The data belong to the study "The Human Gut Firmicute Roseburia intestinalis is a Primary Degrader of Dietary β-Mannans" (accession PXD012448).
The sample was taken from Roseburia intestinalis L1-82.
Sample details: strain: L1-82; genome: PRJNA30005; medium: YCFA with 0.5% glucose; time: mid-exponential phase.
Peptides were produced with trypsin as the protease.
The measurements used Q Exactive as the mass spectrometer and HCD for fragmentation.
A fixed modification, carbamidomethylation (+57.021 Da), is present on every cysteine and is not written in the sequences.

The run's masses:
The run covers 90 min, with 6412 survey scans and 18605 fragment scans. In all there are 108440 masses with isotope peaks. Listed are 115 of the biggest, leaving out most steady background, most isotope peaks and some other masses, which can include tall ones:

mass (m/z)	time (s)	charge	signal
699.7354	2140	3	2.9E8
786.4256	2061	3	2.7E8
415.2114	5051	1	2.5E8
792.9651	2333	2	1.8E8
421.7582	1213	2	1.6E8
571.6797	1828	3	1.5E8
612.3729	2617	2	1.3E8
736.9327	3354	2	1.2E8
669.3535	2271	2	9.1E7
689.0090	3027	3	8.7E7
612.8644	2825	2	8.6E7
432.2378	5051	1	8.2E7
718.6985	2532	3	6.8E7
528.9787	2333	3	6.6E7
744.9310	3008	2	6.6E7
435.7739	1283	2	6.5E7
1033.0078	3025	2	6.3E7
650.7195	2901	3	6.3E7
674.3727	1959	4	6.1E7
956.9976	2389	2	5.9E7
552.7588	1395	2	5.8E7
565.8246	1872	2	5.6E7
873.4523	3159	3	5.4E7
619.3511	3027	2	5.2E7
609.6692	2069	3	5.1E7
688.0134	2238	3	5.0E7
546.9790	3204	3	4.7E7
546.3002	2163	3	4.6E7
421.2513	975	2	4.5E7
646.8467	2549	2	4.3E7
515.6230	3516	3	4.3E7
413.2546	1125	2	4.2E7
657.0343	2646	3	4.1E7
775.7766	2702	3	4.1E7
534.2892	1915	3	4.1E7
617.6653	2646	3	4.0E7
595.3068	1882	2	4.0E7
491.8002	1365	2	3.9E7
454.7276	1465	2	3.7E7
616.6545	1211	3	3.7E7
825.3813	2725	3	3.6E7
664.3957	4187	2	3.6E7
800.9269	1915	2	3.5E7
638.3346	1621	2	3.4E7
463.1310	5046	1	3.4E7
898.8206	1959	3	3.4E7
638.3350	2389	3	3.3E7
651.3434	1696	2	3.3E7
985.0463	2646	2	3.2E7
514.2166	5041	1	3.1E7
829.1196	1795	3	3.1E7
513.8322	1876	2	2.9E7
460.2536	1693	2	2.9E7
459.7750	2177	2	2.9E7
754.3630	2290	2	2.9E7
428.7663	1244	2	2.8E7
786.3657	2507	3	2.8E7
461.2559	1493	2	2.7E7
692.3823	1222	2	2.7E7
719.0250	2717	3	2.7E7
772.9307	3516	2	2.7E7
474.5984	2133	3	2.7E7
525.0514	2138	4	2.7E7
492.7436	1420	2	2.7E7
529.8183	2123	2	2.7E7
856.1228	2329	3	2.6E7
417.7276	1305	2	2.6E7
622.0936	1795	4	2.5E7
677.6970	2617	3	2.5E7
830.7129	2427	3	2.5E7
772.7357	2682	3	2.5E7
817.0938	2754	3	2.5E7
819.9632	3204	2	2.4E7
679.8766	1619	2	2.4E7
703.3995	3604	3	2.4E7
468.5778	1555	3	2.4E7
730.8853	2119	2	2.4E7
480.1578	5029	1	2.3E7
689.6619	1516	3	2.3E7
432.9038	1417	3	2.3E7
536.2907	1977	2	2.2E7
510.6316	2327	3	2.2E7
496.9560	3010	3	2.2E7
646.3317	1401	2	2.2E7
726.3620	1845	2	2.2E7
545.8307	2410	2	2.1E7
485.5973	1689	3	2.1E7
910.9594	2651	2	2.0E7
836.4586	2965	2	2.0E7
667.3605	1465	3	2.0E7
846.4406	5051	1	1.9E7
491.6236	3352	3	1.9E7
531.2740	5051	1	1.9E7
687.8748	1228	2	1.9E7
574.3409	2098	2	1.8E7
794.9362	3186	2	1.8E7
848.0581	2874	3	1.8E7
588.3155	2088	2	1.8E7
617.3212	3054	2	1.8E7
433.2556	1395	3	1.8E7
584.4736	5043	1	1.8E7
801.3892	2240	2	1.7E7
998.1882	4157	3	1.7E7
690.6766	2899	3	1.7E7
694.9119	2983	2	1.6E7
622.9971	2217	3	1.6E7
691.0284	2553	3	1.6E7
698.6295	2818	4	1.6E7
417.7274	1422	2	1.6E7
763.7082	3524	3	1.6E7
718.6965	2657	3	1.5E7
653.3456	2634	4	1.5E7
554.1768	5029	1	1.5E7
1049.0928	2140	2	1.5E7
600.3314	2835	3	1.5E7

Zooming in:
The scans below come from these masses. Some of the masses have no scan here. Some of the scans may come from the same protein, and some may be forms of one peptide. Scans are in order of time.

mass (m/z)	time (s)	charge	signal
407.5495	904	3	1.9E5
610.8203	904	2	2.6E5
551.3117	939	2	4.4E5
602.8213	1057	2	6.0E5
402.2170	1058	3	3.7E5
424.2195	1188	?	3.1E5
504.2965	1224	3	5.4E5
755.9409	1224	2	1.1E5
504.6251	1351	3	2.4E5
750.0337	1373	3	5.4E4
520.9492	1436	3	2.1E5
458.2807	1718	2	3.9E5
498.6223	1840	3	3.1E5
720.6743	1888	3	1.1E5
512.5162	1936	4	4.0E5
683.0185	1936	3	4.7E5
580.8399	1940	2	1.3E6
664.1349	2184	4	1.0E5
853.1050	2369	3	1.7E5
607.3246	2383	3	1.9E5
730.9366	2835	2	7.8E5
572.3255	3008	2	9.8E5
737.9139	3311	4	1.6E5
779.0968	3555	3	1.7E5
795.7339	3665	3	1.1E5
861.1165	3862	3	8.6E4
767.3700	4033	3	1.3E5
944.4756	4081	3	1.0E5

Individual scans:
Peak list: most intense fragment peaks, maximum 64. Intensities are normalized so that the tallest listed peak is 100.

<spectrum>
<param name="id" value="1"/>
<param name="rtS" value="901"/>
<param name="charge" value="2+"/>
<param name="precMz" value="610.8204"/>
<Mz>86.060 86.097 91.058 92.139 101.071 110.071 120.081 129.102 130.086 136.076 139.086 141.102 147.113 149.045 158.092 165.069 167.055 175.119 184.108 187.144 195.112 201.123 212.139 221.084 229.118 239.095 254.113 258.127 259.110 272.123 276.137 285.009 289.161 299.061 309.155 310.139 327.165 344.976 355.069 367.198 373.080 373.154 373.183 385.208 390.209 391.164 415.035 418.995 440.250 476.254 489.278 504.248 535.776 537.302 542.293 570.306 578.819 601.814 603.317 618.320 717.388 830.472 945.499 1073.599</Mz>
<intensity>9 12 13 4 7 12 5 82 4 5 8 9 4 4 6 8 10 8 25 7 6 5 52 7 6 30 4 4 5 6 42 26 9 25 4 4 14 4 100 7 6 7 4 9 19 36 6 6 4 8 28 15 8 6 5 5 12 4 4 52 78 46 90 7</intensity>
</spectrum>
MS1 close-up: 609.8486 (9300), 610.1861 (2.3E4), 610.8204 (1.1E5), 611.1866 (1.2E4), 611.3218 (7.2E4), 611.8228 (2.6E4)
Peptide call: M(ox)KDIVEVTGGR
ID confidence: 99%
Fragment ions: L/I immonium 86.097, y1-NH3 158.092, y1 175.119, int(VT) 201.123, b2-CH4SO 212.139, int(DI) 229.118, b2-H2O 258.127, b2-NH3 259.110, b2 276.137, y3 289.161, b3-CH4SO 327.165, b3-H2O 373.154, y4-NH3 373.183, y4 390.209, b3 391.164, b4-CH4SO 440.250, a4 476.254, y5 489.278, b4 504.248, y10++ 537.302, precursor-CH4SO++ 578.819, precursor-H2O++ 601.814, b5 603.317, y6 618.320, y7 717.388, y8 830.472, y9 945.499, y10 1073.599

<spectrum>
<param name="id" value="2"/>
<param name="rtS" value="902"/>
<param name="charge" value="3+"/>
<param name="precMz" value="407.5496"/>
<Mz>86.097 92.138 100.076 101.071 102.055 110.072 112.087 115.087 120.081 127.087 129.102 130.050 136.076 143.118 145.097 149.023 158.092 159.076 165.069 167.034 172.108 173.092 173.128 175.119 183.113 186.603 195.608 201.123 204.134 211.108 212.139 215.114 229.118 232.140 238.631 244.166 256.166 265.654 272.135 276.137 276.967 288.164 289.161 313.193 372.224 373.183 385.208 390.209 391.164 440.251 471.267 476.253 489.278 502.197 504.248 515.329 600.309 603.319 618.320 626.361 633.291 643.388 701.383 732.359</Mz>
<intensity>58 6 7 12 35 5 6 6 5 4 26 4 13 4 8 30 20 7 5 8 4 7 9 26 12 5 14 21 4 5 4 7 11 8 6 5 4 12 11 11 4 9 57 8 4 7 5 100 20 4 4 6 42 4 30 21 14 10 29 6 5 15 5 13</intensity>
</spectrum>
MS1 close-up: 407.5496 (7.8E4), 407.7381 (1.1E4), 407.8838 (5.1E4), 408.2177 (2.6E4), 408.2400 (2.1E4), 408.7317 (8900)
The same neutral mass as scan 1, in a different charge state and at about the same time. Shared peaks include scan 1's b3, b4, b5, y1, y3, y4, y5 and y6.
Peptide call: M(ox)KDIVEVTGGR
ID confidence: 98%
Fragment ions: L/I immonium 86.097, E immonium 102.055, R-NH3 immonium 112.087, y1-NH3 158.092, int(TG) 159.076, int(VT-CO) 173.128, y1 175.119, int(VT-H2O) 183.113, y4-H2O++ 186.603, y4++ 195.608, int(VT) 201.123, b2-CH4SO 212.139, y2-NH3 215.114, int(DI) 229.118, y2 232.140, y3-NH3 272.135, b2 276.137, y3 289.161, y4-NH3 373.183, y4 390.209, b3 391.164, b4-CH4SO 440.251, y5-H2O 471.267, a4 476.253, y5 489.278, b4 504.248, y6-H2O 600.309, b5 603.319, y6 618.320, b6 732.359

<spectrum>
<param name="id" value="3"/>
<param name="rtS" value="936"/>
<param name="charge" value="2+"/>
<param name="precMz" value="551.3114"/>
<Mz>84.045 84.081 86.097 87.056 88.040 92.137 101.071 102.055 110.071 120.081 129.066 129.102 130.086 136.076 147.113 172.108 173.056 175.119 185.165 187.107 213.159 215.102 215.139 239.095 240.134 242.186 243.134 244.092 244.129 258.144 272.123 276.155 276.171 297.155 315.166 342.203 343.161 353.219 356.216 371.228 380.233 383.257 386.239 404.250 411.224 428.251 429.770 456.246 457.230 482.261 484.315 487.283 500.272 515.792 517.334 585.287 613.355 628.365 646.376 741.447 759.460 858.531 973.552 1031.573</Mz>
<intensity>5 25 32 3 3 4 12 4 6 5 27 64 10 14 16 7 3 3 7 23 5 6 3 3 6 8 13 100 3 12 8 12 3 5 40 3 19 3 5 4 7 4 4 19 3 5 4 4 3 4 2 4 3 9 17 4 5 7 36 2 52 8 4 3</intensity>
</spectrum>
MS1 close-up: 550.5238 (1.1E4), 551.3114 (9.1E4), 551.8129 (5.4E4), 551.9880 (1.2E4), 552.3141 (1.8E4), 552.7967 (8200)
Peptide call: AGDVIEIKEK
ID confidence: 99%
Fragment ions: E-H2O immonium 84.045, K-NH3 immonium 84.081, L/I immonium 86.097, D immonium 88.040, a2 101.071, E immonium 102.055, b2 129.066, y1-H2O 129.102, y1-NH3 130.086, y1 147.113, int(GD) 173.056, int(VI-CO) 185.165, int(DV-CO) 187.107, int(VI) 213.159, int(DV) 215.102, int(IE-CO) 215.139, int(IK) 242.186, int(IE) 243.134, b3 244.092, y2-H2O 258.144, int(GDV) 272.123, y2 276.155, a4 315.166, int(VIE) 342.203, b4 343.161, int(IEI) 356.216, y6-H2O++ 371.228, y6++ 380.233, y3-H2O 386.239, y3 404.250, a5 428.251, y7++ 429.770, b5 456.246, int(DVIE) 457.230, int(IEIK) 484.315, y8++ 487.283, int(EIKE) 500.272, y9++ 515.792, y4 517.334, b6 585.287, y5-H2O 628.365, y5 646.376, y6-H2O 741.447, y6 759.460, y7 858.531, y8 973.552

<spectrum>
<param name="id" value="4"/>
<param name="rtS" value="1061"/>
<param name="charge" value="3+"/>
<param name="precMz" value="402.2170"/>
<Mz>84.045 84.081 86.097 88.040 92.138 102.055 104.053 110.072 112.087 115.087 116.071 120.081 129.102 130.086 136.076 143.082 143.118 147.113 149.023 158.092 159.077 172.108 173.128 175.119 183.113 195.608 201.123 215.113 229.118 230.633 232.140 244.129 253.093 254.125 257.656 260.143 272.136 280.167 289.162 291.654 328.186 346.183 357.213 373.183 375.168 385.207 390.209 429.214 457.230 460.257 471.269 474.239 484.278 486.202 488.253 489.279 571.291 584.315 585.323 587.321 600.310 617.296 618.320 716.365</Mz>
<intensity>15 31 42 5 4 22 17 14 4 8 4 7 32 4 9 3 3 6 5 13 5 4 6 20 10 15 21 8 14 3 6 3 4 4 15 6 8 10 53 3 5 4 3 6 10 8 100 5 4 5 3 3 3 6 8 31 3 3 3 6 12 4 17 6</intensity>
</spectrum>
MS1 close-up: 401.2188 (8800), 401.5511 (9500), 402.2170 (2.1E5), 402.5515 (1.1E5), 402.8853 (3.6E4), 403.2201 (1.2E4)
Against scan 1, this peptide measures about 16.00 Da lighter. Shared peaks include scan 1's y1, y3, y4, y5 and y6. Moved by the same mass: scan 1's b2 to 260.143, b3 to 375.168, b4 to 488.253, b5 to 587.321.
Peptide call: MKDIVEVTGGR
ID confidence: 98%
Fragment ions: E-H2O immonium 84.045, K-NH3 immonium 84.081, L/I immonium 86.097, D immonium 88.040, E immonium 102.055, M immonium 104.053, R-NH3 immonium 112.087, y1-NH3 158.092, int(TG) 159.077, int(VT-CO) 173.128, y1 175.119, int(VT-H2O) 183.113, y4++ 195.608, int(VT) 201.123, y2-NH3 215.113, int(DI) 229.118, y2 232.140, int(KD) 244.129, b2 260.143, y3-NH3 272.136, y3 289.162, int(DIV) 328.186, int(KDI) 357.213, y4-NH3 373.183, b3 375.168, y4 390.209, int(DIVE) 457.230, a4 460.257, y5-H2O 471.269, b4 488.253, y5 489.279, b5 587.321, y6-H2O 600.310, y6 618.320, b6 716.365

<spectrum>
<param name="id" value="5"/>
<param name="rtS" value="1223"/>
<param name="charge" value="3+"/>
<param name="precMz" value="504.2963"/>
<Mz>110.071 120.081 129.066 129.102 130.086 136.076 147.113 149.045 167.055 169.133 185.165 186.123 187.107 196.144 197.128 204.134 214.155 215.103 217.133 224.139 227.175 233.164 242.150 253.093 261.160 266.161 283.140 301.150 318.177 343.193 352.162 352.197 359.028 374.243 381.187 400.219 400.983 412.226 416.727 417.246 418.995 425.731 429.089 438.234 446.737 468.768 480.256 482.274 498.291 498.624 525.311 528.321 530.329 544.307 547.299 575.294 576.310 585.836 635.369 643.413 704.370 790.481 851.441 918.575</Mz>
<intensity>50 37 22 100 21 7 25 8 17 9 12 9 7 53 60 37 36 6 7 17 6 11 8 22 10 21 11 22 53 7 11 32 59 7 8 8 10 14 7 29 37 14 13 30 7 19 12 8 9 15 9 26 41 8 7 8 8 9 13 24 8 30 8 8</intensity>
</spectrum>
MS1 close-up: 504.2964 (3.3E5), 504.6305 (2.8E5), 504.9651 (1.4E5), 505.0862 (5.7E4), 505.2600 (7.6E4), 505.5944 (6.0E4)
Peptide call: QIVDHKFILVNGK
ID confidence: 99%
Fragment ions: H immonium 110.071, F immonium 120.081, y1-H2O 129.102, y1-NH3 130.086, y1 147.113, y2-H2O 186.123, y2-NH3 187.107, y2 204.134, a2 214.155, int(VD) 215.103, b2-H2O 224.139, int(IL) 227.175, int(FI-CO) 233.164, b2 242.150, int(DH) 253.093, int(FI) 261.160, int(HK) 266.161, y3-NH3 301.150, y3 318.177, int(VDH) 352.162, b6-H2O++ 352.197, int(FIL) 374.243, int(DHK) 381.187, y4-NH3 400.219, y4 417.246, b7-H2O++ 425.731, b4-H2O 438.234, int(VDHK) 480.256, b8-H2O++ 482.274, precursor-H2O+++ 498.291, precursor-NH3+++ 498.624, y9++ 528.321, y5 530.329, b5-H2O 575.294, y10++ 585.836, y11++ 635.369, y6 643.413, b6-NH3 704.370, y7 790.481, b7-NH3 851.441, y8 918.575

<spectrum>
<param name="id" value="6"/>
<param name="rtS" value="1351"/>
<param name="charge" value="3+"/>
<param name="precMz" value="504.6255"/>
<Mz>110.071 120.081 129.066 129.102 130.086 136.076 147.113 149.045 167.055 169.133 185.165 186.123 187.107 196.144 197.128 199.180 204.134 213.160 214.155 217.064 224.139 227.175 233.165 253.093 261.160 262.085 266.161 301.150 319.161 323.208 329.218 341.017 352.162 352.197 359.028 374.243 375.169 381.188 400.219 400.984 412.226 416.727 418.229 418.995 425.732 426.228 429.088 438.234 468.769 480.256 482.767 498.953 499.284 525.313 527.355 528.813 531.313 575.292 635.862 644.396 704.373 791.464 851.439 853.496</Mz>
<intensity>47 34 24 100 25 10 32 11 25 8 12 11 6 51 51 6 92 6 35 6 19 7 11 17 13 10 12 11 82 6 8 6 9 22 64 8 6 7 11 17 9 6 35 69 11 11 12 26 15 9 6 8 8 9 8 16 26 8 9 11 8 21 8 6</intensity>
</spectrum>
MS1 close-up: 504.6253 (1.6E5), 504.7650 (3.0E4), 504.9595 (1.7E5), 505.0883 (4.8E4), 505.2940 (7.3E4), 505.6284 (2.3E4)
Relative to scan 5, this peptide measures about 0.99 Da heavier. Recurring here: scan 5's y1 and y2. Shifted by that mass: scan 5's y3 to 319.161, y4 to 418.229, y5 to 531.313, y6 to 644.396, y7 to 791.464.
Peptide call: QIVDHKFILVN(deam)GK
ID confidence: 99%
Fragment ions: H immonium 110.071, F immonium 120.081, y1-H2O 129.102, y1-NH3 130.086, y1 147.113, int(IV-CO) 185.165, y2-H2O 186.123, y2-NH3 187.107, int(IL-CO) 199.180, y2 204.134, int(IV) 213.160, a2 214.155, b2-H2O 224.139, int(IL) 227.175, int(FI-CO) 233.165, int(DH) 253.093, int(FI) 261.160, y5++ 266.161, y3-H2O 301.150, y3 319.161, b3-H2O 323.208, int(VDH) 352.162, b6-H2O++ 352.197, int(FIL) 374.243, int(DHK) 381.188, y4-H2O 400.219, y4 418.229, b7-H2O++ 425.732, b7-NH3++ 426.228, b4-H2O 438.234, int(VDHK) 480.256, b8-NH3++ 482.767, precursor-NH3+++ 498.953, precursor-NH3+++ iso1 499.284, y9++ 528.813, y5 531.313, b5-H2O 575.292, y11++ 635.862, y6 644.396, b6-NH3 704.373, y7 791.464, b7-NH3 851.439

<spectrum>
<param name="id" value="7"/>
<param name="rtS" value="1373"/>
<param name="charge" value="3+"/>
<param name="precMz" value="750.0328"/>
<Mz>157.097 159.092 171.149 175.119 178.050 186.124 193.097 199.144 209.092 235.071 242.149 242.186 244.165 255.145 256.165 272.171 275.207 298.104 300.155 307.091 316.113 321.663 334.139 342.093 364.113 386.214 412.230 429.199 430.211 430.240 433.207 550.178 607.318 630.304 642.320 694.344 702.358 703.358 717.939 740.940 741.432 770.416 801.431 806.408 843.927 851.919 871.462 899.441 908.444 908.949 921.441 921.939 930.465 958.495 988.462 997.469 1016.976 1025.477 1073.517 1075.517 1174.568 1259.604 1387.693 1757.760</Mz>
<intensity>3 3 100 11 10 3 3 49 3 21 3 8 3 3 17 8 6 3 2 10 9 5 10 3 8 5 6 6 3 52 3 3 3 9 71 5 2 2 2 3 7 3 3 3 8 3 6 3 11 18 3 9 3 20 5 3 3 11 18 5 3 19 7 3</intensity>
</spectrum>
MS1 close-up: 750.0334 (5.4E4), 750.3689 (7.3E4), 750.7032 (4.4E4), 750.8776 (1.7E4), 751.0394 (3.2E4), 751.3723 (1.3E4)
Peptide call: unidentified

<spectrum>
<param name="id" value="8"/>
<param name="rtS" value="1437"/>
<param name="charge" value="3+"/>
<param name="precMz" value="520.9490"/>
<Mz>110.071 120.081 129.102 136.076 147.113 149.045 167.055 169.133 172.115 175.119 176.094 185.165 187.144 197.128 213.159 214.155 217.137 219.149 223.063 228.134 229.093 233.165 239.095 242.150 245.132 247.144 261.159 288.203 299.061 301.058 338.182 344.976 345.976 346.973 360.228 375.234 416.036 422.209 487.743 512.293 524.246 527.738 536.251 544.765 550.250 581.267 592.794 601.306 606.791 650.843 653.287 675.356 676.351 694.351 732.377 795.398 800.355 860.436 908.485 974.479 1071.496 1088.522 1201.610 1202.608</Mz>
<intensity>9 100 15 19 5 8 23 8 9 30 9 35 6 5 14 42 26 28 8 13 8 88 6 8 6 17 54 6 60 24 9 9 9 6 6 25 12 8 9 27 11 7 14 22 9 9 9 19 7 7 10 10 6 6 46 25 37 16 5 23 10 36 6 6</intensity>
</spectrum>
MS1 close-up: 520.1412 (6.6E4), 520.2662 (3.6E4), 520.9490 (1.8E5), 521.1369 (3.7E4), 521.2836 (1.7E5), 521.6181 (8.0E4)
Peptide call: IFVINNQGYHSIR
ID confidence: 99%
Fragment ions: H immonium 110.071, F immonium 120.081, Y immonium 136.076, y1 175.119, int(VI-CO) 185.165, int(VI) 213.159, int(FV-CO) 219.149, int(IN) 228.134, int(NN) 229.093, a2 233.165, int(FV) 247.144, b2 261.159, y2 288.203, y5++ 338.182, b3 360.228, y3 375.234, y7-NH3++ 422.209, y8++ 487.743, y4 512.293, y9-NH3++ 536.251, y9++ 544.765, y10-NH3++ 592.794, y10++ 601.306, y11++ 650.843, y5 675.356, y6 732.377, y7 860.436, y8 974.479, y9-NH3 1071.496, y9 1088.522, y10 1201.610, y10 iso1 1202.608

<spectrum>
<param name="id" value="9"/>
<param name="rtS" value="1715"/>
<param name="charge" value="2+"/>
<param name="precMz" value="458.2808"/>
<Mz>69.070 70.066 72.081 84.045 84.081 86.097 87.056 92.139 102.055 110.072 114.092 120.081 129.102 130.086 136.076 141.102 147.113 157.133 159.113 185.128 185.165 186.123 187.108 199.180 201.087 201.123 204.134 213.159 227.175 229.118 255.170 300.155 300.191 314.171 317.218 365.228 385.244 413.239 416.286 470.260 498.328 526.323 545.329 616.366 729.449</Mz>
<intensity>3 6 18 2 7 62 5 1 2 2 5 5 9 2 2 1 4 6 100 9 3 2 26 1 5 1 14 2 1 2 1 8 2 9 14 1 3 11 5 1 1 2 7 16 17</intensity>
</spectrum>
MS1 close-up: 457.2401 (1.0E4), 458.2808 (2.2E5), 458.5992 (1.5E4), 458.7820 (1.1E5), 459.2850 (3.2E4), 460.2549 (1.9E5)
Peptide call: SVIAEVIGK
ID confidence: 99%
Fragment ions: V immonium 72.081, E-H2O immonium 84.045, K-NH3 immonium 84.081, L/I immonium 86.097, E immonium 102.055, y1-H2O 129.102, y1-NH3 130.086, y1 147.113, int(IA-CO) 157.133, a2 159.113, int(IA) 185.128, int(VI-CO) 185.165, y2-H2O 186.123, b2 187.108, int(AE) 201.087, int(EV-CO) 201.123, y2 204.134, int(VI) 213.159, int(EV) 229.118, int(AEV) 300.155, b3 300.191, int(IAE) 314.171, y3 317.218, y7++ 365.228, int(VIAE) 413.239, y4 416.286, y5 545.329, y6 616.366, y7 729.449

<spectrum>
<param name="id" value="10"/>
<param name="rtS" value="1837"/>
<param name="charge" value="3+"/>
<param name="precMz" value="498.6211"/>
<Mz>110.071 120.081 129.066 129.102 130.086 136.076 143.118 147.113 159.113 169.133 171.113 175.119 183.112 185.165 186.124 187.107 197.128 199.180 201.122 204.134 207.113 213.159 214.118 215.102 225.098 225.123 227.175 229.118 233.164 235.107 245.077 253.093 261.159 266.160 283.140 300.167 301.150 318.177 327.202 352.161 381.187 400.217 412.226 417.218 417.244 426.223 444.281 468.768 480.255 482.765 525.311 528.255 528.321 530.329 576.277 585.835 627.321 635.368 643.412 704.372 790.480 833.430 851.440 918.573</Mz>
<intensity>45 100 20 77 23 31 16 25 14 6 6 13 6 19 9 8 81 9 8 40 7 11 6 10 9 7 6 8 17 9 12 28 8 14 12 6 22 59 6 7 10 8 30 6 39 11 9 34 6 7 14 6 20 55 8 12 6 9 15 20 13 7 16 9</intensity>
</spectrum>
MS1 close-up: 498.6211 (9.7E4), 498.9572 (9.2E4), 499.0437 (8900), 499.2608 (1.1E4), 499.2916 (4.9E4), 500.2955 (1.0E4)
Against scan 5, this peptide measures about 17.03 Da lighter. Shared peaks include scan 5's y4, y5, y6, y7, y8, y9++, y10++ and y11++. Shifted by that mass: that scan's b2 to 225.123.
Peptide call: (pyro)-QIVDHKFILVNGK
ID confidence: 99%
Fragment ions: H immonium 110.071, F immonium 120.081, y1-H2O 129.102, y1-NH3 130.086, y1 147.113, int(IV-CO) 185.165, y2-H2O 186.124, y2-NH3 187.107, a2 197.128, int(IL-CO) 199.180, y2 204.134, b2-H2O 207.113, int(IV) 213.159, int(VN) 214.118, int(VD) 215.102, int(DH-CO) 225.098, b2 225.123, int(IL) 227.175, int(FI-CO) 233.164, int(DH) 253.093, int(FI) 261.159, int(HK) 266.160, y3-H2O 300.167, y3-NH3 301.150, y3 318.177, int(LVN) 327.202, int(VDH) 352.161, int(DHK) 381.187, y4-NH3 400.217, b7-H2O++ 417.218, y4 417.244, b7++ 426.223, int(VDHK) 480.255, b8++ 482.765, int(DHKF) 528.255, y9++ 528.321, y5 530.329, b5 576.277, y10++ 585.835, y11++ 635.368, y6 643.412, b6 704.372, y7 790.480, b7-H2O 833.430, b7 851.440, y8 918.573

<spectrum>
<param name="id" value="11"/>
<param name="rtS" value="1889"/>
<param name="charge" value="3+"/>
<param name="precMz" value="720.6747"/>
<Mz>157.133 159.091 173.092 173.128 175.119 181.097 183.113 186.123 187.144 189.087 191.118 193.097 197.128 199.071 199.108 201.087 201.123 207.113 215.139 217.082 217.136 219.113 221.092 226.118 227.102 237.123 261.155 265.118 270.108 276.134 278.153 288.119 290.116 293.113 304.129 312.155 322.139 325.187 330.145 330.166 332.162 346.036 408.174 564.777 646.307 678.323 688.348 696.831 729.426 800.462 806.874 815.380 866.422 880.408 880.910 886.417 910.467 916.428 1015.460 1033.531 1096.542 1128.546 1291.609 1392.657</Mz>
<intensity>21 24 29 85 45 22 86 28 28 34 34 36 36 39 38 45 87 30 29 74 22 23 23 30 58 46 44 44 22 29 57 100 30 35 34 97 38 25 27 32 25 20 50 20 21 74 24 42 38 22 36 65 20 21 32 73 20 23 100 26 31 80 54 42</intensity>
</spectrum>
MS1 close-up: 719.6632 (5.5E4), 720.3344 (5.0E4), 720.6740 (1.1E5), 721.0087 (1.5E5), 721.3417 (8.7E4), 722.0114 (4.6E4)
Peptide call: LSEAFGYTYLEAHSNAQMK
ID confidence: 99%
Fragment ions: int(EA-CO) 173.092, a2 173.128, b2-H2O 183.113, int(SE-CO) 189.087, int(AF-CO) 191.118, int(GY-CO) 193.097, int(SE-H2O) 199.071, int(EA) 201.087, b2 201.123, int(SE) 217.082, int(AF) 219.113, int(GY) 221.092, int(YT-CO) 237.123, int(YT) 265.118, int(SEA-H2O) 270.108, int(AFG) 276.134, y2 278.153, int(SEA) 288.119, int(GYT-H2O) 304.129, b3-H2O 312.155, int(GYT) 322.139, b3 330.166, y10++ 564.777, y11++ 646.307, y6 678.323, y12++ 696.831, y14++ 806.874, y7 815.380, y15++ 880.408, y15++ iso1 880.910, y8 886.417, y9 1015.460, y10 1128.546, y11 1291.609, y12 1392.657

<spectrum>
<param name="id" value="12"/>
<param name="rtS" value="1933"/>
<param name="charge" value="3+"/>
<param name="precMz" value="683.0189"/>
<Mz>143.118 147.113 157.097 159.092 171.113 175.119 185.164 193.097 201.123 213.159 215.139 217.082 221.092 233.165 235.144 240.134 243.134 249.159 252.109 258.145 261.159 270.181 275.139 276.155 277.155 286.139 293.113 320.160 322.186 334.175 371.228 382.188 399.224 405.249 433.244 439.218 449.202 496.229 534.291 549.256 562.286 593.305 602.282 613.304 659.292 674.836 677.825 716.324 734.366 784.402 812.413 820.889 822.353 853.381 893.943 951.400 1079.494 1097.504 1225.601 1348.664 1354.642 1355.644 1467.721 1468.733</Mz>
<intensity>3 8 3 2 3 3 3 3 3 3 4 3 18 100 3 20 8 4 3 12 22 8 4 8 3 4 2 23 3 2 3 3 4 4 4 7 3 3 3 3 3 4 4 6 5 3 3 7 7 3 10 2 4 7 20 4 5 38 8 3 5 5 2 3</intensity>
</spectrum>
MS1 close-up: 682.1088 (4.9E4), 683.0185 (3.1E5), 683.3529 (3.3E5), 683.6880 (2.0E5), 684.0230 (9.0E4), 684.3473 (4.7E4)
Peptide call: FIYGVLEKPFHNYYEK
ID confidence: 99%
Fragment ions: y1 147.113, int(GV) 157.097, int(VL-CO) 185.164, int(YG-CO) 193.097, int(VL) 213.159, int(LE-CO) 215.139, int(YG) 221.092, a2 233.165, int(LE) 243.134, int(IY-CO) 249.159, int(HN) 252.109, y2-H2O 258.145, b2 261.159, int(GVL) 270.181, y2 276.155, int(IY) 277.155, int(YE) 293.113, int(YGV) 320.160, int(IYG) 334.175, int(LEK) 371.228, int(PFH) 382.188, int(GVLE) 399.224, int(IYGV) 433.244, y3 439.218, int(PFHN) 496.229, y8++ 549.256, y4 602.282, y9++ 613.304, int(PFHNY) 659.292, y10++ 677.825, y5 716.324, y11++ 734.366, y13++ 812.413, int(PFHNYY) 822.353, y6 853.381, y14++ 893.943, y8-H2O 1079.494, y8 1097.504, y9 1225.601, y10 1354.642, y10 iso1 1355.644, y11 1467.721, y11 iso1 1468.733

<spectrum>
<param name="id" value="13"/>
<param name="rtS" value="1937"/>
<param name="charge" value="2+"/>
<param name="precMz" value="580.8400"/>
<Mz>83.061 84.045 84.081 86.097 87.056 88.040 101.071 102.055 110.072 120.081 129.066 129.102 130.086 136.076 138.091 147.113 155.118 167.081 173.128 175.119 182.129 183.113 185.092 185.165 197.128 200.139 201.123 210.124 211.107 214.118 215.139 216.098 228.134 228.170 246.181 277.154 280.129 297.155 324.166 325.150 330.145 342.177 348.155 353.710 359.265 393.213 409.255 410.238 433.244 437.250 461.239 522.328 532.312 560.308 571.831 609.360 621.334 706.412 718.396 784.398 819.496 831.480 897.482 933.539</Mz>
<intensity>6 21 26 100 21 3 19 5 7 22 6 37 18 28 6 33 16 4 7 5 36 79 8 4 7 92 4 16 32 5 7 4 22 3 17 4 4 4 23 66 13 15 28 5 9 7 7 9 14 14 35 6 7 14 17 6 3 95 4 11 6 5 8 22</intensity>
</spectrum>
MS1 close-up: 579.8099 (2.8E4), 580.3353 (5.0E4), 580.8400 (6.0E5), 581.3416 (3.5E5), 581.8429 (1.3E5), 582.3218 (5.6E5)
Peptide call: QVNIPSYLVK
ID confidence: 99%
Fragment ions: Q-NH3 immonium 84.045, K-NH3 immonium 84.081, L/I immonium 86.097, N immonium 87.056, a1 101.071, y1-H2O 129.102, y1-NH3 130.086, Y immonium 136.076, y1 147.113, int(PS-H2O) 167.081, int(PS) 185.092, a2 200.139, b2-H2O 210.124, b2-NH3 211.107, int(VN) 214.118, b2 228.134, y2-H2O 228.170, y2 246.181, int(YL) 277.154, b3-H2O 324.166, b3-NH3 325.150, int(PSY-H2O) 330.145, b3 342.177, int(PSY) 348.155, y6++ 353.710, y3 359.265, b4-H2O 437.250, int(IPSY) 461.239, y4 522.328, int(PSYLV) 560.308, precursor-H2O++ 571.831, y5 609.360, b6-H2O 621.334, y6 706.412, b7-H2O 784.398, y7 819.496, b8-H2O 897.482, y8 933.539

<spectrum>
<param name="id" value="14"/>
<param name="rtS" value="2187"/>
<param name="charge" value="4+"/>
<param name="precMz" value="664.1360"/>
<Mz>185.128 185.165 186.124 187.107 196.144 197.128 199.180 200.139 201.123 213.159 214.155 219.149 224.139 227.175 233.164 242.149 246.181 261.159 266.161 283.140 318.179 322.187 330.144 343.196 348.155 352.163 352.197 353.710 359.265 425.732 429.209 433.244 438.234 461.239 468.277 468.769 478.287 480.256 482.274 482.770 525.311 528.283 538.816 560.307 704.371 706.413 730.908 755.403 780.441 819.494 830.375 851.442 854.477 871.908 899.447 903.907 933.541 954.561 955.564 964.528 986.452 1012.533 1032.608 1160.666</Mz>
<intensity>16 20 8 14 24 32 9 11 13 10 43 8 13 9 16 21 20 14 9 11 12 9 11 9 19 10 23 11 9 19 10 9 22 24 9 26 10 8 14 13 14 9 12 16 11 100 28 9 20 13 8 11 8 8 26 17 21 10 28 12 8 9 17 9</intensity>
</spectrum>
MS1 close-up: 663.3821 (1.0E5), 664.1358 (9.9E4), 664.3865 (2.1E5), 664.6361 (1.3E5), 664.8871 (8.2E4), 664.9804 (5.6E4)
Relative to scan 13, this peptide measures about 1492.85 Da heavier. The peaks in common include that scan's y2, y3, y6, y6++, y7 and y8.
Peptide call: QIVDHKFILVN(deam)GKQVNIPSYLVK
ID confidence: 85%
Also possible: other - 15%
Fragment ions: int(IV-CO) 185.165, int(GK) 186.124, int(IL-CO) 199.180, int(IV) 213.159, a2 214.155, b2-H2O 224.139, int(IL) 227.175, int(FI-CO) 233.164, b2 242.149, y2 246.181, int(FI) 261.159, int(HK) 266.161, int(PSY-H2O) 330.144, int(PSY) 348.155, int(VDH) 352.163, b6-H2O++ 352.197, y6++ 353.710, y3 359.265, b7-H2O++ 425.732, int(N(deam)GKQ) 429.209, b4-H2O 438.234, int(IPSY) 461.239, int(VDHK) 480.256, b8-H2O++ 482.274, b8-NH3++ 482.770, b9-H2O++ 538.816, int(PSYLV) 560.307, b6-NH3 704.371, y6 706.413, y13++ 730.908, y14++ 780.441, y7 819.494, b7-NH3 851.442, y8 933.541, b8-NH3 964.528, y9 1032.608, y10 1160.666

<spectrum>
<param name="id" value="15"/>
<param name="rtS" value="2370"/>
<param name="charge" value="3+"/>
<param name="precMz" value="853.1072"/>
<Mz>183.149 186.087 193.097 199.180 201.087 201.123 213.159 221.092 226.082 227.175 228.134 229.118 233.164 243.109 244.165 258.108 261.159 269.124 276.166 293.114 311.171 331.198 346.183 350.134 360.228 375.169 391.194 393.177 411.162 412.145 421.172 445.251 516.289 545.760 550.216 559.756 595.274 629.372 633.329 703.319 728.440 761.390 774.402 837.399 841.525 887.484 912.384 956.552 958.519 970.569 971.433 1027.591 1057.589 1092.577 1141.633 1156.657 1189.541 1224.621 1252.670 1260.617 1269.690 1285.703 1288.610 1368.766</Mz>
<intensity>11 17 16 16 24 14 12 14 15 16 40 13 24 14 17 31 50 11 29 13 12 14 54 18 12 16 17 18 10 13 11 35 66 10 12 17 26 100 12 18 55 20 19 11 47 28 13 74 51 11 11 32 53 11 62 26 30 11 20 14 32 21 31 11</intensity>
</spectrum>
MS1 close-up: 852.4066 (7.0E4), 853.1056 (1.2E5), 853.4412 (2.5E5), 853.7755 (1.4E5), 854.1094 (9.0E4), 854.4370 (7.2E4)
Peptide call: GGIM(ox)GDRPGNFAVQNADLVLAVGNR
ID confidence: 99%
Fragment ions: int(NA) 186.087, int(DL-CO) 201.123, int(LV) 213.159, b3 228.134, int(DL) 229.118, int(QN) 243.109, int(PGN) 269.124, b4-CH4SO 311.171, y3 346.183, b4 375.169, y4 445.251, y5 516.289, b11++ 559.756, b12++ 595.274, y6 629.372, b7 703.319, y7 728.440, y8 841.525, y9 956.552, b10 971.433, y10 1027.591, y11 1141.633, b12 1189.541, y12-NH3 1252.670, a13 1260.617, y12 1269.690, b13 1288.610, y13 1368.766

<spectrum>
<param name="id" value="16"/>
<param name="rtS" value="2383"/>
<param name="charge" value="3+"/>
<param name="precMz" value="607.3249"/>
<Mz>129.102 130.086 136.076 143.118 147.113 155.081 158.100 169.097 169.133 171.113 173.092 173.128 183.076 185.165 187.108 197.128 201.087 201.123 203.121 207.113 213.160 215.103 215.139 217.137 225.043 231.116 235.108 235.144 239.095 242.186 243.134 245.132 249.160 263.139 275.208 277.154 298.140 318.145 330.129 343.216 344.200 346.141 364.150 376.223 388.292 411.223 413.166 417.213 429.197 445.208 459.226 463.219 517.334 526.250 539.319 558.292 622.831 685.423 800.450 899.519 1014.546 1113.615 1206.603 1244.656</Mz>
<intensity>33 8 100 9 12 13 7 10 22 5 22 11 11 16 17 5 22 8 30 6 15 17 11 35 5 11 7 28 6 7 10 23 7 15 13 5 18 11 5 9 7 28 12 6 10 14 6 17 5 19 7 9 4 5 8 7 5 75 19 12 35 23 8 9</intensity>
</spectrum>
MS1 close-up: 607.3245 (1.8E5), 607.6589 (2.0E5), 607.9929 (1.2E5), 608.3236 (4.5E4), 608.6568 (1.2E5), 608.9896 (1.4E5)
Peptide call: EAYVIMVDVDPAELKK
ID confidence: 99%
Fragment ions: y1-H2O 129.102, y1-NH3 130.086, Y immonium 136.076, y1 147.113, int(PA) 169.097, a2 173.092, b2-H2O 183.076, int(VI-CO) 185.165, int(VD-CO) 187.108, b2 201.087, int(MV-CO) 203.121, int(AY-CO) 207.113, int(VI) 213.160, int(VD) 215.103, int(EL-CO) 215.139, int(IM-CO) 217.137, int(MV) 231.116, int(AY) 235.108, int(YV-CO) 235.144, int(LK) 242.186, int(EL) 243.134, int(IM) 245.132, int(YV) 263.139, y2 275.208, int(PAE) 298.140, int(DVD) 330.129, y6++ 343.216, int(VIM) 344.200, b3-H2O 346.141, b3 364.150, int(YVI) 376.223, y3 388.292, int(PAEL) 411.223, int(DPAE) 413.166, int(VDVD) 429.197, b4-H2O 445.208, int(IMVD) 459.226, b4 463.219, y4 517.334, int(PAELK) 539.319, b5-H2O 558.292, y11++ 622.831, y6 685.423, y7 800.450, y8 899.519, y9 1014.546, y10 1113.615, y11 1244.656

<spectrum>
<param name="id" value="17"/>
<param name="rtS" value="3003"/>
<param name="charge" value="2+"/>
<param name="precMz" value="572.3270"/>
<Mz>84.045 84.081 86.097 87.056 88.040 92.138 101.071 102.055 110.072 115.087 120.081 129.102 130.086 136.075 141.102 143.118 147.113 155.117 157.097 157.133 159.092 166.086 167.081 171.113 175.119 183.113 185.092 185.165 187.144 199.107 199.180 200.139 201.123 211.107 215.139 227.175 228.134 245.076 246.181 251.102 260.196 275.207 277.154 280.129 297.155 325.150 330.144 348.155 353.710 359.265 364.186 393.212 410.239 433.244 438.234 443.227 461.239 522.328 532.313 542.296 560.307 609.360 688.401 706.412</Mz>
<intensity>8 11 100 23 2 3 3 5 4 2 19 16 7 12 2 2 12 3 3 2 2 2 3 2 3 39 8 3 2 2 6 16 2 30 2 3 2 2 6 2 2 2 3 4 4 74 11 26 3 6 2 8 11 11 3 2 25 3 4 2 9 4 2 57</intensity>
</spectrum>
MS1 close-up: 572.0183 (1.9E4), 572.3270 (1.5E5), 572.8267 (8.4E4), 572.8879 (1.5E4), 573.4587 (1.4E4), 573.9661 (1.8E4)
Compared with scan 13, the neutral mass is about 17.03 Da lighter. Recurring here: scan 13's y1, y2, y3, y4, y5, y6 and y6++. Moved by the same mass: scan 13's b2 to 211.107, b3 to 325.150.
Peptide call: (pyro)-QVNIPSYLVK
ID confidence: 99%
Fragment ions: a1 84.045, K-NH3 immonium 84.081, L/I immonium 86.097, N immonium 87.056, Q immonium 101.071, y1-H2O 129.102, y1-NH3 130.086, Y immonium 136.075, y1 147.113, int(PS-CO) 157.097, int(PS-H2O) 167.081, a2 183.113, int(PS) 185.092, int(NI-CO) 200.139, b2 211.107, int(NI) 228.134, y2 246.181, int(SY) 251.102, int(YL) 277.154, a3 297.155, b3 325.150, int(PSY-H2O) 330.144, int(PSY) 348.155, y6++ 353.710, y3 359.265, int(SYL) 364.186, a4 410.239, b4 438.234, int(IPSY) 461.239, y4 522.328, int(PSYLV) 560.307, y5 609.360, y6-H2O 688.401, y6 706.412

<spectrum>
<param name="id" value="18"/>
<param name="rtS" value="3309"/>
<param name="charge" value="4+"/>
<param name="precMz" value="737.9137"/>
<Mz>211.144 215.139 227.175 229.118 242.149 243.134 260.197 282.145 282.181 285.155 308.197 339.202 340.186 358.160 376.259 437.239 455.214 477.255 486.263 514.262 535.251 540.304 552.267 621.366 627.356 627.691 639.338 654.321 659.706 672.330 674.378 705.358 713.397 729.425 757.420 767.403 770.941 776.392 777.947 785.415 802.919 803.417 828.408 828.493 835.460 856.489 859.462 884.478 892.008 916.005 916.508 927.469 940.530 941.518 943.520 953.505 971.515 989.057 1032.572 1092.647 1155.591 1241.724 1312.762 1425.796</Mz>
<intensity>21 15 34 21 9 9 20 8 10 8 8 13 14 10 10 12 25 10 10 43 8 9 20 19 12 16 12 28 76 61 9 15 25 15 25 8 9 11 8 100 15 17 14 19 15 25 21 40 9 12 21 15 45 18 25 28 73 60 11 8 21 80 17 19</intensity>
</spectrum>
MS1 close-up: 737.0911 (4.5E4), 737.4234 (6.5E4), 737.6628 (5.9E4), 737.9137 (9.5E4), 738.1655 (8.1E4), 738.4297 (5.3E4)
Peptide call: RLEDGTLVSPPLEDLAPFLPREEIIK selected as M+1
ID confidence: 99%
Fragment ions: int(PL) 211.144, int(TL) 215.139, int(II) 227.175, int(DL) 229.118, int(LE) 243.134, y2 260.197, int(SPP) 282.145, int(LAP) 282.181, int(PPL) 308.197, int(PLE) 340.186, int(LED) 358.160, int(PPLE) 437.239, int(PLED) 455.214, b9-H2O++ 477.255, b9++ 486.263, b4 514.262, int(PPLED) 552.267, y10++ 621.366, y16+++ 627.356, y16+++ iso1 627.691, int(PLEDLA) 639.338, b6-H2O 654.321, y17+++ 659.706, b6 672.330, a7 757.420, b7-H2O 767.403, y13++ 770.941, b7 785.415, y14++ 835.460, a8 856.489, b8 884.478, y15++ 892.008, y16++ 940.530, a9 943.520, b9-H2O 953.505, b9 971.515, y17++ 989.057, y10 1241.724, y11 1312.762

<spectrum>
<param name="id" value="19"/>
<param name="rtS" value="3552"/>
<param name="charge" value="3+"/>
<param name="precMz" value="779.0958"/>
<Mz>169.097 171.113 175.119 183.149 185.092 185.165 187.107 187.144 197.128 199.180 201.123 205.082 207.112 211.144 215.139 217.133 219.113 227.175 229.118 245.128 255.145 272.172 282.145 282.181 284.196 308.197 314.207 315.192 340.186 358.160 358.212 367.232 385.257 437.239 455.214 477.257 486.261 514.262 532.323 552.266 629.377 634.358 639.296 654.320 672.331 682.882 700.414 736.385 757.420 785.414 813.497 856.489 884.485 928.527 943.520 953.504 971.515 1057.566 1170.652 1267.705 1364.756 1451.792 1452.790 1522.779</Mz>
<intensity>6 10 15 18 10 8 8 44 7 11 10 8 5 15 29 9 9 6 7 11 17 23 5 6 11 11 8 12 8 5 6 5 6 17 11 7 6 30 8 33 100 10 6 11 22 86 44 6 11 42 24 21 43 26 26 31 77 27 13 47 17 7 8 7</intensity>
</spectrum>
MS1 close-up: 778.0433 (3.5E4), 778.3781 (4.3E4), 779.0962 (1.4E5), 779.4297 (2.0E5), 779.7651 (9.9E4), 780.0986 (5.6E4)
Peptide call: RLEDGTLVSPPLEDLAPFLPR
ID confidence: 99%
Fragment ions: int(AP) 169.097, y1 175.119, int(PL-CO) 183.149, int(SP) 185.092, int(VS) 187.107, int(TL-CO) 187.144, int(TL-H2O) 197.128, int(DL-CO) 201.123, int(PL) 211.144, int(TL) 215.139, int(PF-CO) 217.133, int(DL) 229.118, int(PF) 245.128, y2-NH3 255.145, y2 272.172, int(SPP) 282.145, int(LAP) 282.181, int(PPL) 308.197, int(TLV) 314.207, y5++ 315.192, int(PLE) 340.186, int(LED) 358.160, int(PFL) 358.212, y3 385.257, int(PPLE) 437.239, int(PLED) 455.214, b9-H2O++ 477.257, b9++ 486.261, b4 514.262, y4 532.323, int(PPLED) 552.266, y5 629.377, y11++ 634.358, b6-H2O 654.320, b6 672.331, y12++ 682.882, y6 700.414, a7 757.420, b7 785.414, y7 813.497, a8 856.489, b8 884.485, y8 928.527, a9 943.520, b9-H2O 953.504, b9 971.515, y9 1057.566, y10 1170.652, y11 1267.705, y12 1364.756, y13 1451.792, y13 iso1 1452.790, b14 1522.779

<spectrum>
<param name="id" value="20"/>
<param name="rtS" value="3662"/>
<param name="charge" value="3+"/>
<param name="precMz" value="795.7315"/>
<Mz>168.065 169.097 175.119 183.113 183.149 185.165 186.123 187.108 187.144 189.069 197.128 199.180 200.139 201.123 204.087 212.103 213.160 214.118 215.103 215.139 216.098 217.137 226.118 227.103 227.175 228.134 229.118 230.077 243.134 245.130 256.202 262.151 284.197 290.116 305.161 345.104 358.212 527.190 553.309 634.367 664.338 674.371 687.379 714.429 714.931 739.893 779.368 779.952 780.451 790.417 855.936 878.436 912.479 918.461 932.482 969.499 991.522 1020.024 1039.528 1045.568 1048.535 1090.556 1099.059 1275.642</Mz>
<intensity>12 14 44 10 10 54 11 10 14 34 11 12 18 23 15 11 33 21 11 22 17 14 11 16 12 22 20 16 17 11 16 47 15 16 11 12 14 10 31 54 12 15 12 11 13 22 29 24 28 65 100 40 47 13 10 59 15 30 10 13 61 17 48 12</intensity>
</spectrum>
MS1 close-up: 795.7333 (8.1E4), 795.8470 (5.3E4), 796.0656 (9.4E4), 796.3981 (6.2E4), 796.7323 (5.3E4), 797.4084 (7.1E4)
Peptide call: GMTGTNLMTMLESRLDNVVFR
ID confidence: 99%
Fragment ions: y1 175.119, int(NV-CO) 186.123, b2 189.069, int(NL-CO) 200.139, int(LD-CO) 201.123, int(NV) 214.118, int(LE-CO) 215.139, int(TN) 216.098, int(LM-CO) 217.137, int(NL) 228.134, int(LD) 229.118, int(DN) 230.077, int(LE) 243.134, int(LM) 245.130, b3 290.116, y2-NH3 305.161, y9++ 553.309, y5 634.367, y11++ 674.371, y12++ 739.893, y13++ 790.417, y14++ 855.936, y15++ 912.479, y16++ 969.499, y17++ 1020.024, y18-H2O++ 1039.528, y18++ 1048.535, y19++ 1099.059

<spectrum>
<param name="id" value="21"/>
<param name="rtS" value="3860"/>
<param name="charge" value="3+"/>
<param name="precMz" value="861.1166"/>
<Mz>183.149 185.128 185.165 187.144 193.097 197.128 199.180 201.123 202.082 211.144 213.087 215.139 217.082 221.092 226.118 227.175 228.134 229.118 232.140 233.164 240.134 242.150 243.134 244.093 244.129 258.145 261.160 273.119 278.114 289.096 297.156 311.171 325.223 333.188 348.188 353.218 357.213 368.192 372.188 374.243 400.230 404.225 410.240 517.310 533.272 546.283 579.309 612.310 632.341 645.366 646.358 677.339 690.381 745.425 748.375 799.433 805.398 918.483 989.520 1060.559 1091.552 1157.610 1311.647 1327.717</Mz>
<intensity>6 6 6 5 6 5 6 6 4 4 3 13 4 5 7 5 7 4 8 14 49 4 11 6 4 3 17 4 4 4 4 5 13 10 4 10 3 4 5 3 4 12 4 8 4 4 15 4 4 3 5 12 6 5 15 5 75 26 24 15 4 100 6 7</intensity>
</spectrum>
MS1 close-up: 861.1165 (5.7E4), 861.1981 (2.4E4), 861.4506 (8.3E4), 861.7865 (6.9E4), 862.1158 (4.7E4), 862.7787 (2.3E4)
Peptide call: FLINSAVASMGYGLPAAIGACIATGR
ID confidence: 99%
Fragment ions: int(LP-CO) 183.149, int(AI) 185.128, int(GY-CO) 193.097, int(LI-CO) 199.180, int(NS) 202.082, int(LP) 211.144, int(GY) 221.092, int(LI) 227.175, int(IN) 228.134, y2 232.140, a2 233.164, int(PAA) 240.134, int(AVA) 242.150, int(SAV) 258.145, b2 261.160, int(NSA) 273.119, int(GYG) 278.114, int(GAC) 289.096, y3 333.188, int(LPAA) 353.218, int(NSAV) 372.188, b3 374.243, y4 404.225, int(PAAIG) 410.240, y5 517.310, y12++ 579.309, b6 646.358, y6 677.339, b7 745.425, y7 748.375, b8-NH3 799.433, y8 805.398, y9 918.483, y10 989.520, y11 1060.559, b11 1091.552, y12 1157.610, b13 1311.647, y14 1327.717

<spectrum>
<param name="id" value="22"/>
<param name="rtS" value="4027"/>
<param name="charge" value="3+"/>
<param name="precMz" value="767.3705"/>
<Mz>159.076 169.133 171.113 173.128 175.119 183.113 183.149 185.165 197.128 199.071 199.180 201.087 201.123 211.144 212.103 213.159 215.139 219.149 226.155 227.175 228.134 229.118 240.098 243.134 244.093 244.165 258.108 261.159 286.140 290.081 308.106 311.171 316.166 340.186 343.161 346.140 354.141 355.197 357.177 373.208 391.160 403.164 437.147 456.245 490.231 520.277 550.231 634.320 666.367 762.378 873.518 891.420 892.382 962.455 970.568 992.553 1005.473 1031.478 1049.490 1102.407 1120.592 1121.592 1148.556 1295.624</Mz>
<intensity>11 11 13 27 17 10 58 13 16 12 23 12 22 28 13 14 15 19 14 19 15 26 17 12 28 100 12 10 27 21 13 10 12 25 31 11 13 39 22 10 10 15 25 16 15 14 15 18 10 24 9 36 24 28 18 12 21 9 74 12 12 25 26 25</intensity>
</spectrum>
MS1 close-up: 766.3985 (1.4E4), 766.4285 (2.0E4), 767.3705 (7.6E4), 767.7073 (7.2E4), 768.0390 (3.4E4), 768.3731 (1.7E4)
Peptide call: IDGAVFCEIFVSAEQNFEPK
ID confidence: 99%
Fragment ions: int(SA) 159.076, int(AV) 171.113, int(AE) 201.087, a2 201.123, int(EI-CO) 215.139, y2-H2O 226.155, int(GAV) 228.134, b2 229.118, int(EQ-H2O) 240.098, int(EI) 243.134, int(DGA) 244.093, y2 244.165, int(EQ) 258.108, int(IF) 261.159, b3 286.140, int(CE) 290.081, int(FC) 308.106, int(DGAV) 343.161, y3-H2O 355.197, b4 357.177, y3 373.208, int(NFE) 391.160, int(CEI) 403.164, int(FCE) 437.147, b5 456.245, y4 520.277, int(FCEI) 550.231, y5 634.320, y6 762.378, y7 891.420, b8 892.382, y8 962.455, b9 1005.473, y9-H2O 1031.478, y9 1049.490, y10 1148.556, y11 1295.624

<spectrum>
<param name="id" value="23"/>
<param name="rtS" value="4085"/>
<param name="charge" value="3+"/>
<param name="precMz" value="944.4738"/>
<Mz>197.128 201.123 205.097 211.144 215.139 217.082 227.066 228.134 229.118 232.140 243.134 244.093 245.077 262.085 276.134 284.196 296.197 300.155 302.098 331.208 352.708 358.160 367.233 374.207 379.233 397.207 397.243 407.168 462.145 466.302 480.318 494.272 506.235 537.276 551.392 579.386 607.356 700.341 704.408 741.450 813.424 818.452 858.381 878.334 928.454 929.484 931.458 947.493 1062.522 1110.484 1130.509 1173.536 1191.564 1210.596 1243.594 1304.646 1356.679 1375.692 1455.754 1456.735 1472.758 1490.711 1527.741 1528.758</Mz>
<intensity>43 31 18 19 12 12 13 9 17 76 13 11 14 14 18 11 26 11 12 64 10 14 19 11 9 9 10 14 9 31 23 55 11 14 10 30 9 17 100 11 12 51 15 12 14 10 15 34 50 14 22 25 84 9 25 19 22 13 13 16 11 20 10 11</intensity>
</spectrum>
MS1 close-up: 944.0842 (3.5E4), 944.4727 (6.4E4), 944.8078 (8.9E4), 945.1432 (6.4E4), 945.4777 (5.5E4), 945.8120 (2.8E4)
Peptide call: LGIPVVTCWDSIDAIEDENPLYVGR
ID confidence: 99%
Fragment ions: int(PV) 197.128, int(VT) 201.123, int(IP) 211.144, int(IE-CO) 215.139, int(ED-CO) 217.082, int(ED-H2O) 227.066, int(ID) 229.118, y2 232.140, int(IE) 243.134, int(EN) 244.093, int(ED) 245.077, int(TC) 262.085, b3 284.196, int(PVV) 296.197, int(IDA) 300.155, y3 331.208, y6++ 352.708, int(IED) 358.160, int(GIPV) 367.233, int(PLY) 374.207, int(PVVT) 397.243, int(CWD) 462.145, b5 480.318, y4 494.272, a6 551.392, b6 579.386, y5 607.356, y6 704.408, y7 818.452, y8-H2O 929.484, y8 947.493, y9 1062.522, y10 1191.564, b11-H2O 1210.596, y11 1304.646, y12 1375.692, y13 1490.711, b14 1527.741, b14 iso1 1528.758

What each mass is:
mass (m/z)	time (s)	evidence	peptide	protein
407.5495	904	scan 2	M(ox)KDIVEVTGGR	rpsD
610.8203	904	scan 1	M(ox)KDIVEVTGGR	rpsD
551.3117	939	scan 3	AGDVIEIKEK	rpsD
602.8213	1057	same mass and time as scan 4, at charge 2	MKDIVEVTGGR	rpsD
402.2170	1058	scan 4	MKDIVEVTGGR	rpsD
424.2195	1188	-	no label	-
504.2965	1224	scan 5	QIVDHKFILVNGK	rpsD
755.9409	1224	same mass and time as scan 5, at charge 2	QIVDHKFILVNGK	rpsD
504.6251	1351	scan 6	QIVDHKFILVN(deam)GK	rpsD
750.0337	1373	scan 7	no label	-
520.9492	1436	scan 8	IFVINNQGYHSIR	Acetolactate synthase isozyme 2 large subunit (C7G9D7)
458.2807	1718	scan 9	SVIAEVIGK	Acetolactate synthase isozyme 2 large subunit (C7G9D7)
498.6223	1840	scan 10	(pyro)-QIVDHKFILVNGK	rpsD
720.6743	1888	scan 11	LSEAFGYTYLEAHSNAQMK	Acetolactate synthase isozyme 2 large subunit (C7G9D7)
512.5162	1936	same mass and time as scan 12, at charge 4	FIYGVLEKPFHNYYEK	rpsD
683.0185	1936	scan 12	FIYGVLEKPFHNYYEK	rpsD
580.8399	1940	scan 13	QVNIPSYLVK	rpsD
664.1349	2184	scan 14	QIVDHKFILVN(deam)GKQVNIPSYLVK	rpsD
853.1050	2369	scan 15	GGIM(ox)GDRPGNFAVQNADLVLAVGNR	Acetolactate synthase isozyme 2 large subunit (C7G9D7)
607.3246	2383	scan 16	EAYVIMVDVDPAELKK	Acetolactate synthase isozyme 2 large subunit (C7G9D7)
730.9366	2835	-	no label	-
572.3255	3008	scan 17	(pyro)-QVNIPSYLVK	rpsD
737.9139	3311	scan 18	RLEDGTLVSPPLEDLAPFLPREEIIK selected as M+1	Acetolactate synthase isozyme 2 large subunit (C7G9D7)
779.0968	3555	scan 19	RLEDGTLVSPPLEDLAPFLPR	Acetolactate synthase isozyme 2 large subunit (C7G9D7)
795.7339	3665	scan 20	GMTGTNLMTMLESRLDNVVFR	rpsD
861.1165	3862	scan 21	FLINSAVASMGYGLPAAIGACIATGR	Acetolactate synthase isozyme 2 large subunit (C7G9D7)
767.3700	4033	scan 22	IDGAVFCEIFVSAEQNFEPK	Acetolactate synthase isozyme 2 large subunit (C7G9D7)
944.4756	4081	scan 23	LGIPVVTCWDSIDAIEDENPLYVGR	Acetolactate synthase isozyme 2 large subunit (C7G9D7)

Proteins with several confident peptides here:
- Scans 1, 2, 3, 4, 5, 6, 10, 12, 13, 14, 17 and 20: 7 peptides of Small ribosomal subunit protein uS4 (rpsD, C7GCX6). These scans cover residues 54-69, 75-95, 107-139 and 146-156 of its 197 residues.
- Scans 8, 9, 11, 15, 16, 18, 19, 21, 22 and 23: 10 peptides of Acetolactate synthase isozyme 2 large subunit (ilvG_1, C7G9D7). These scans cover residues 206-214, 245-294, 310-325, 430-455, 486-498, 528-546, 555-574 and 579-604 of its 613 residues.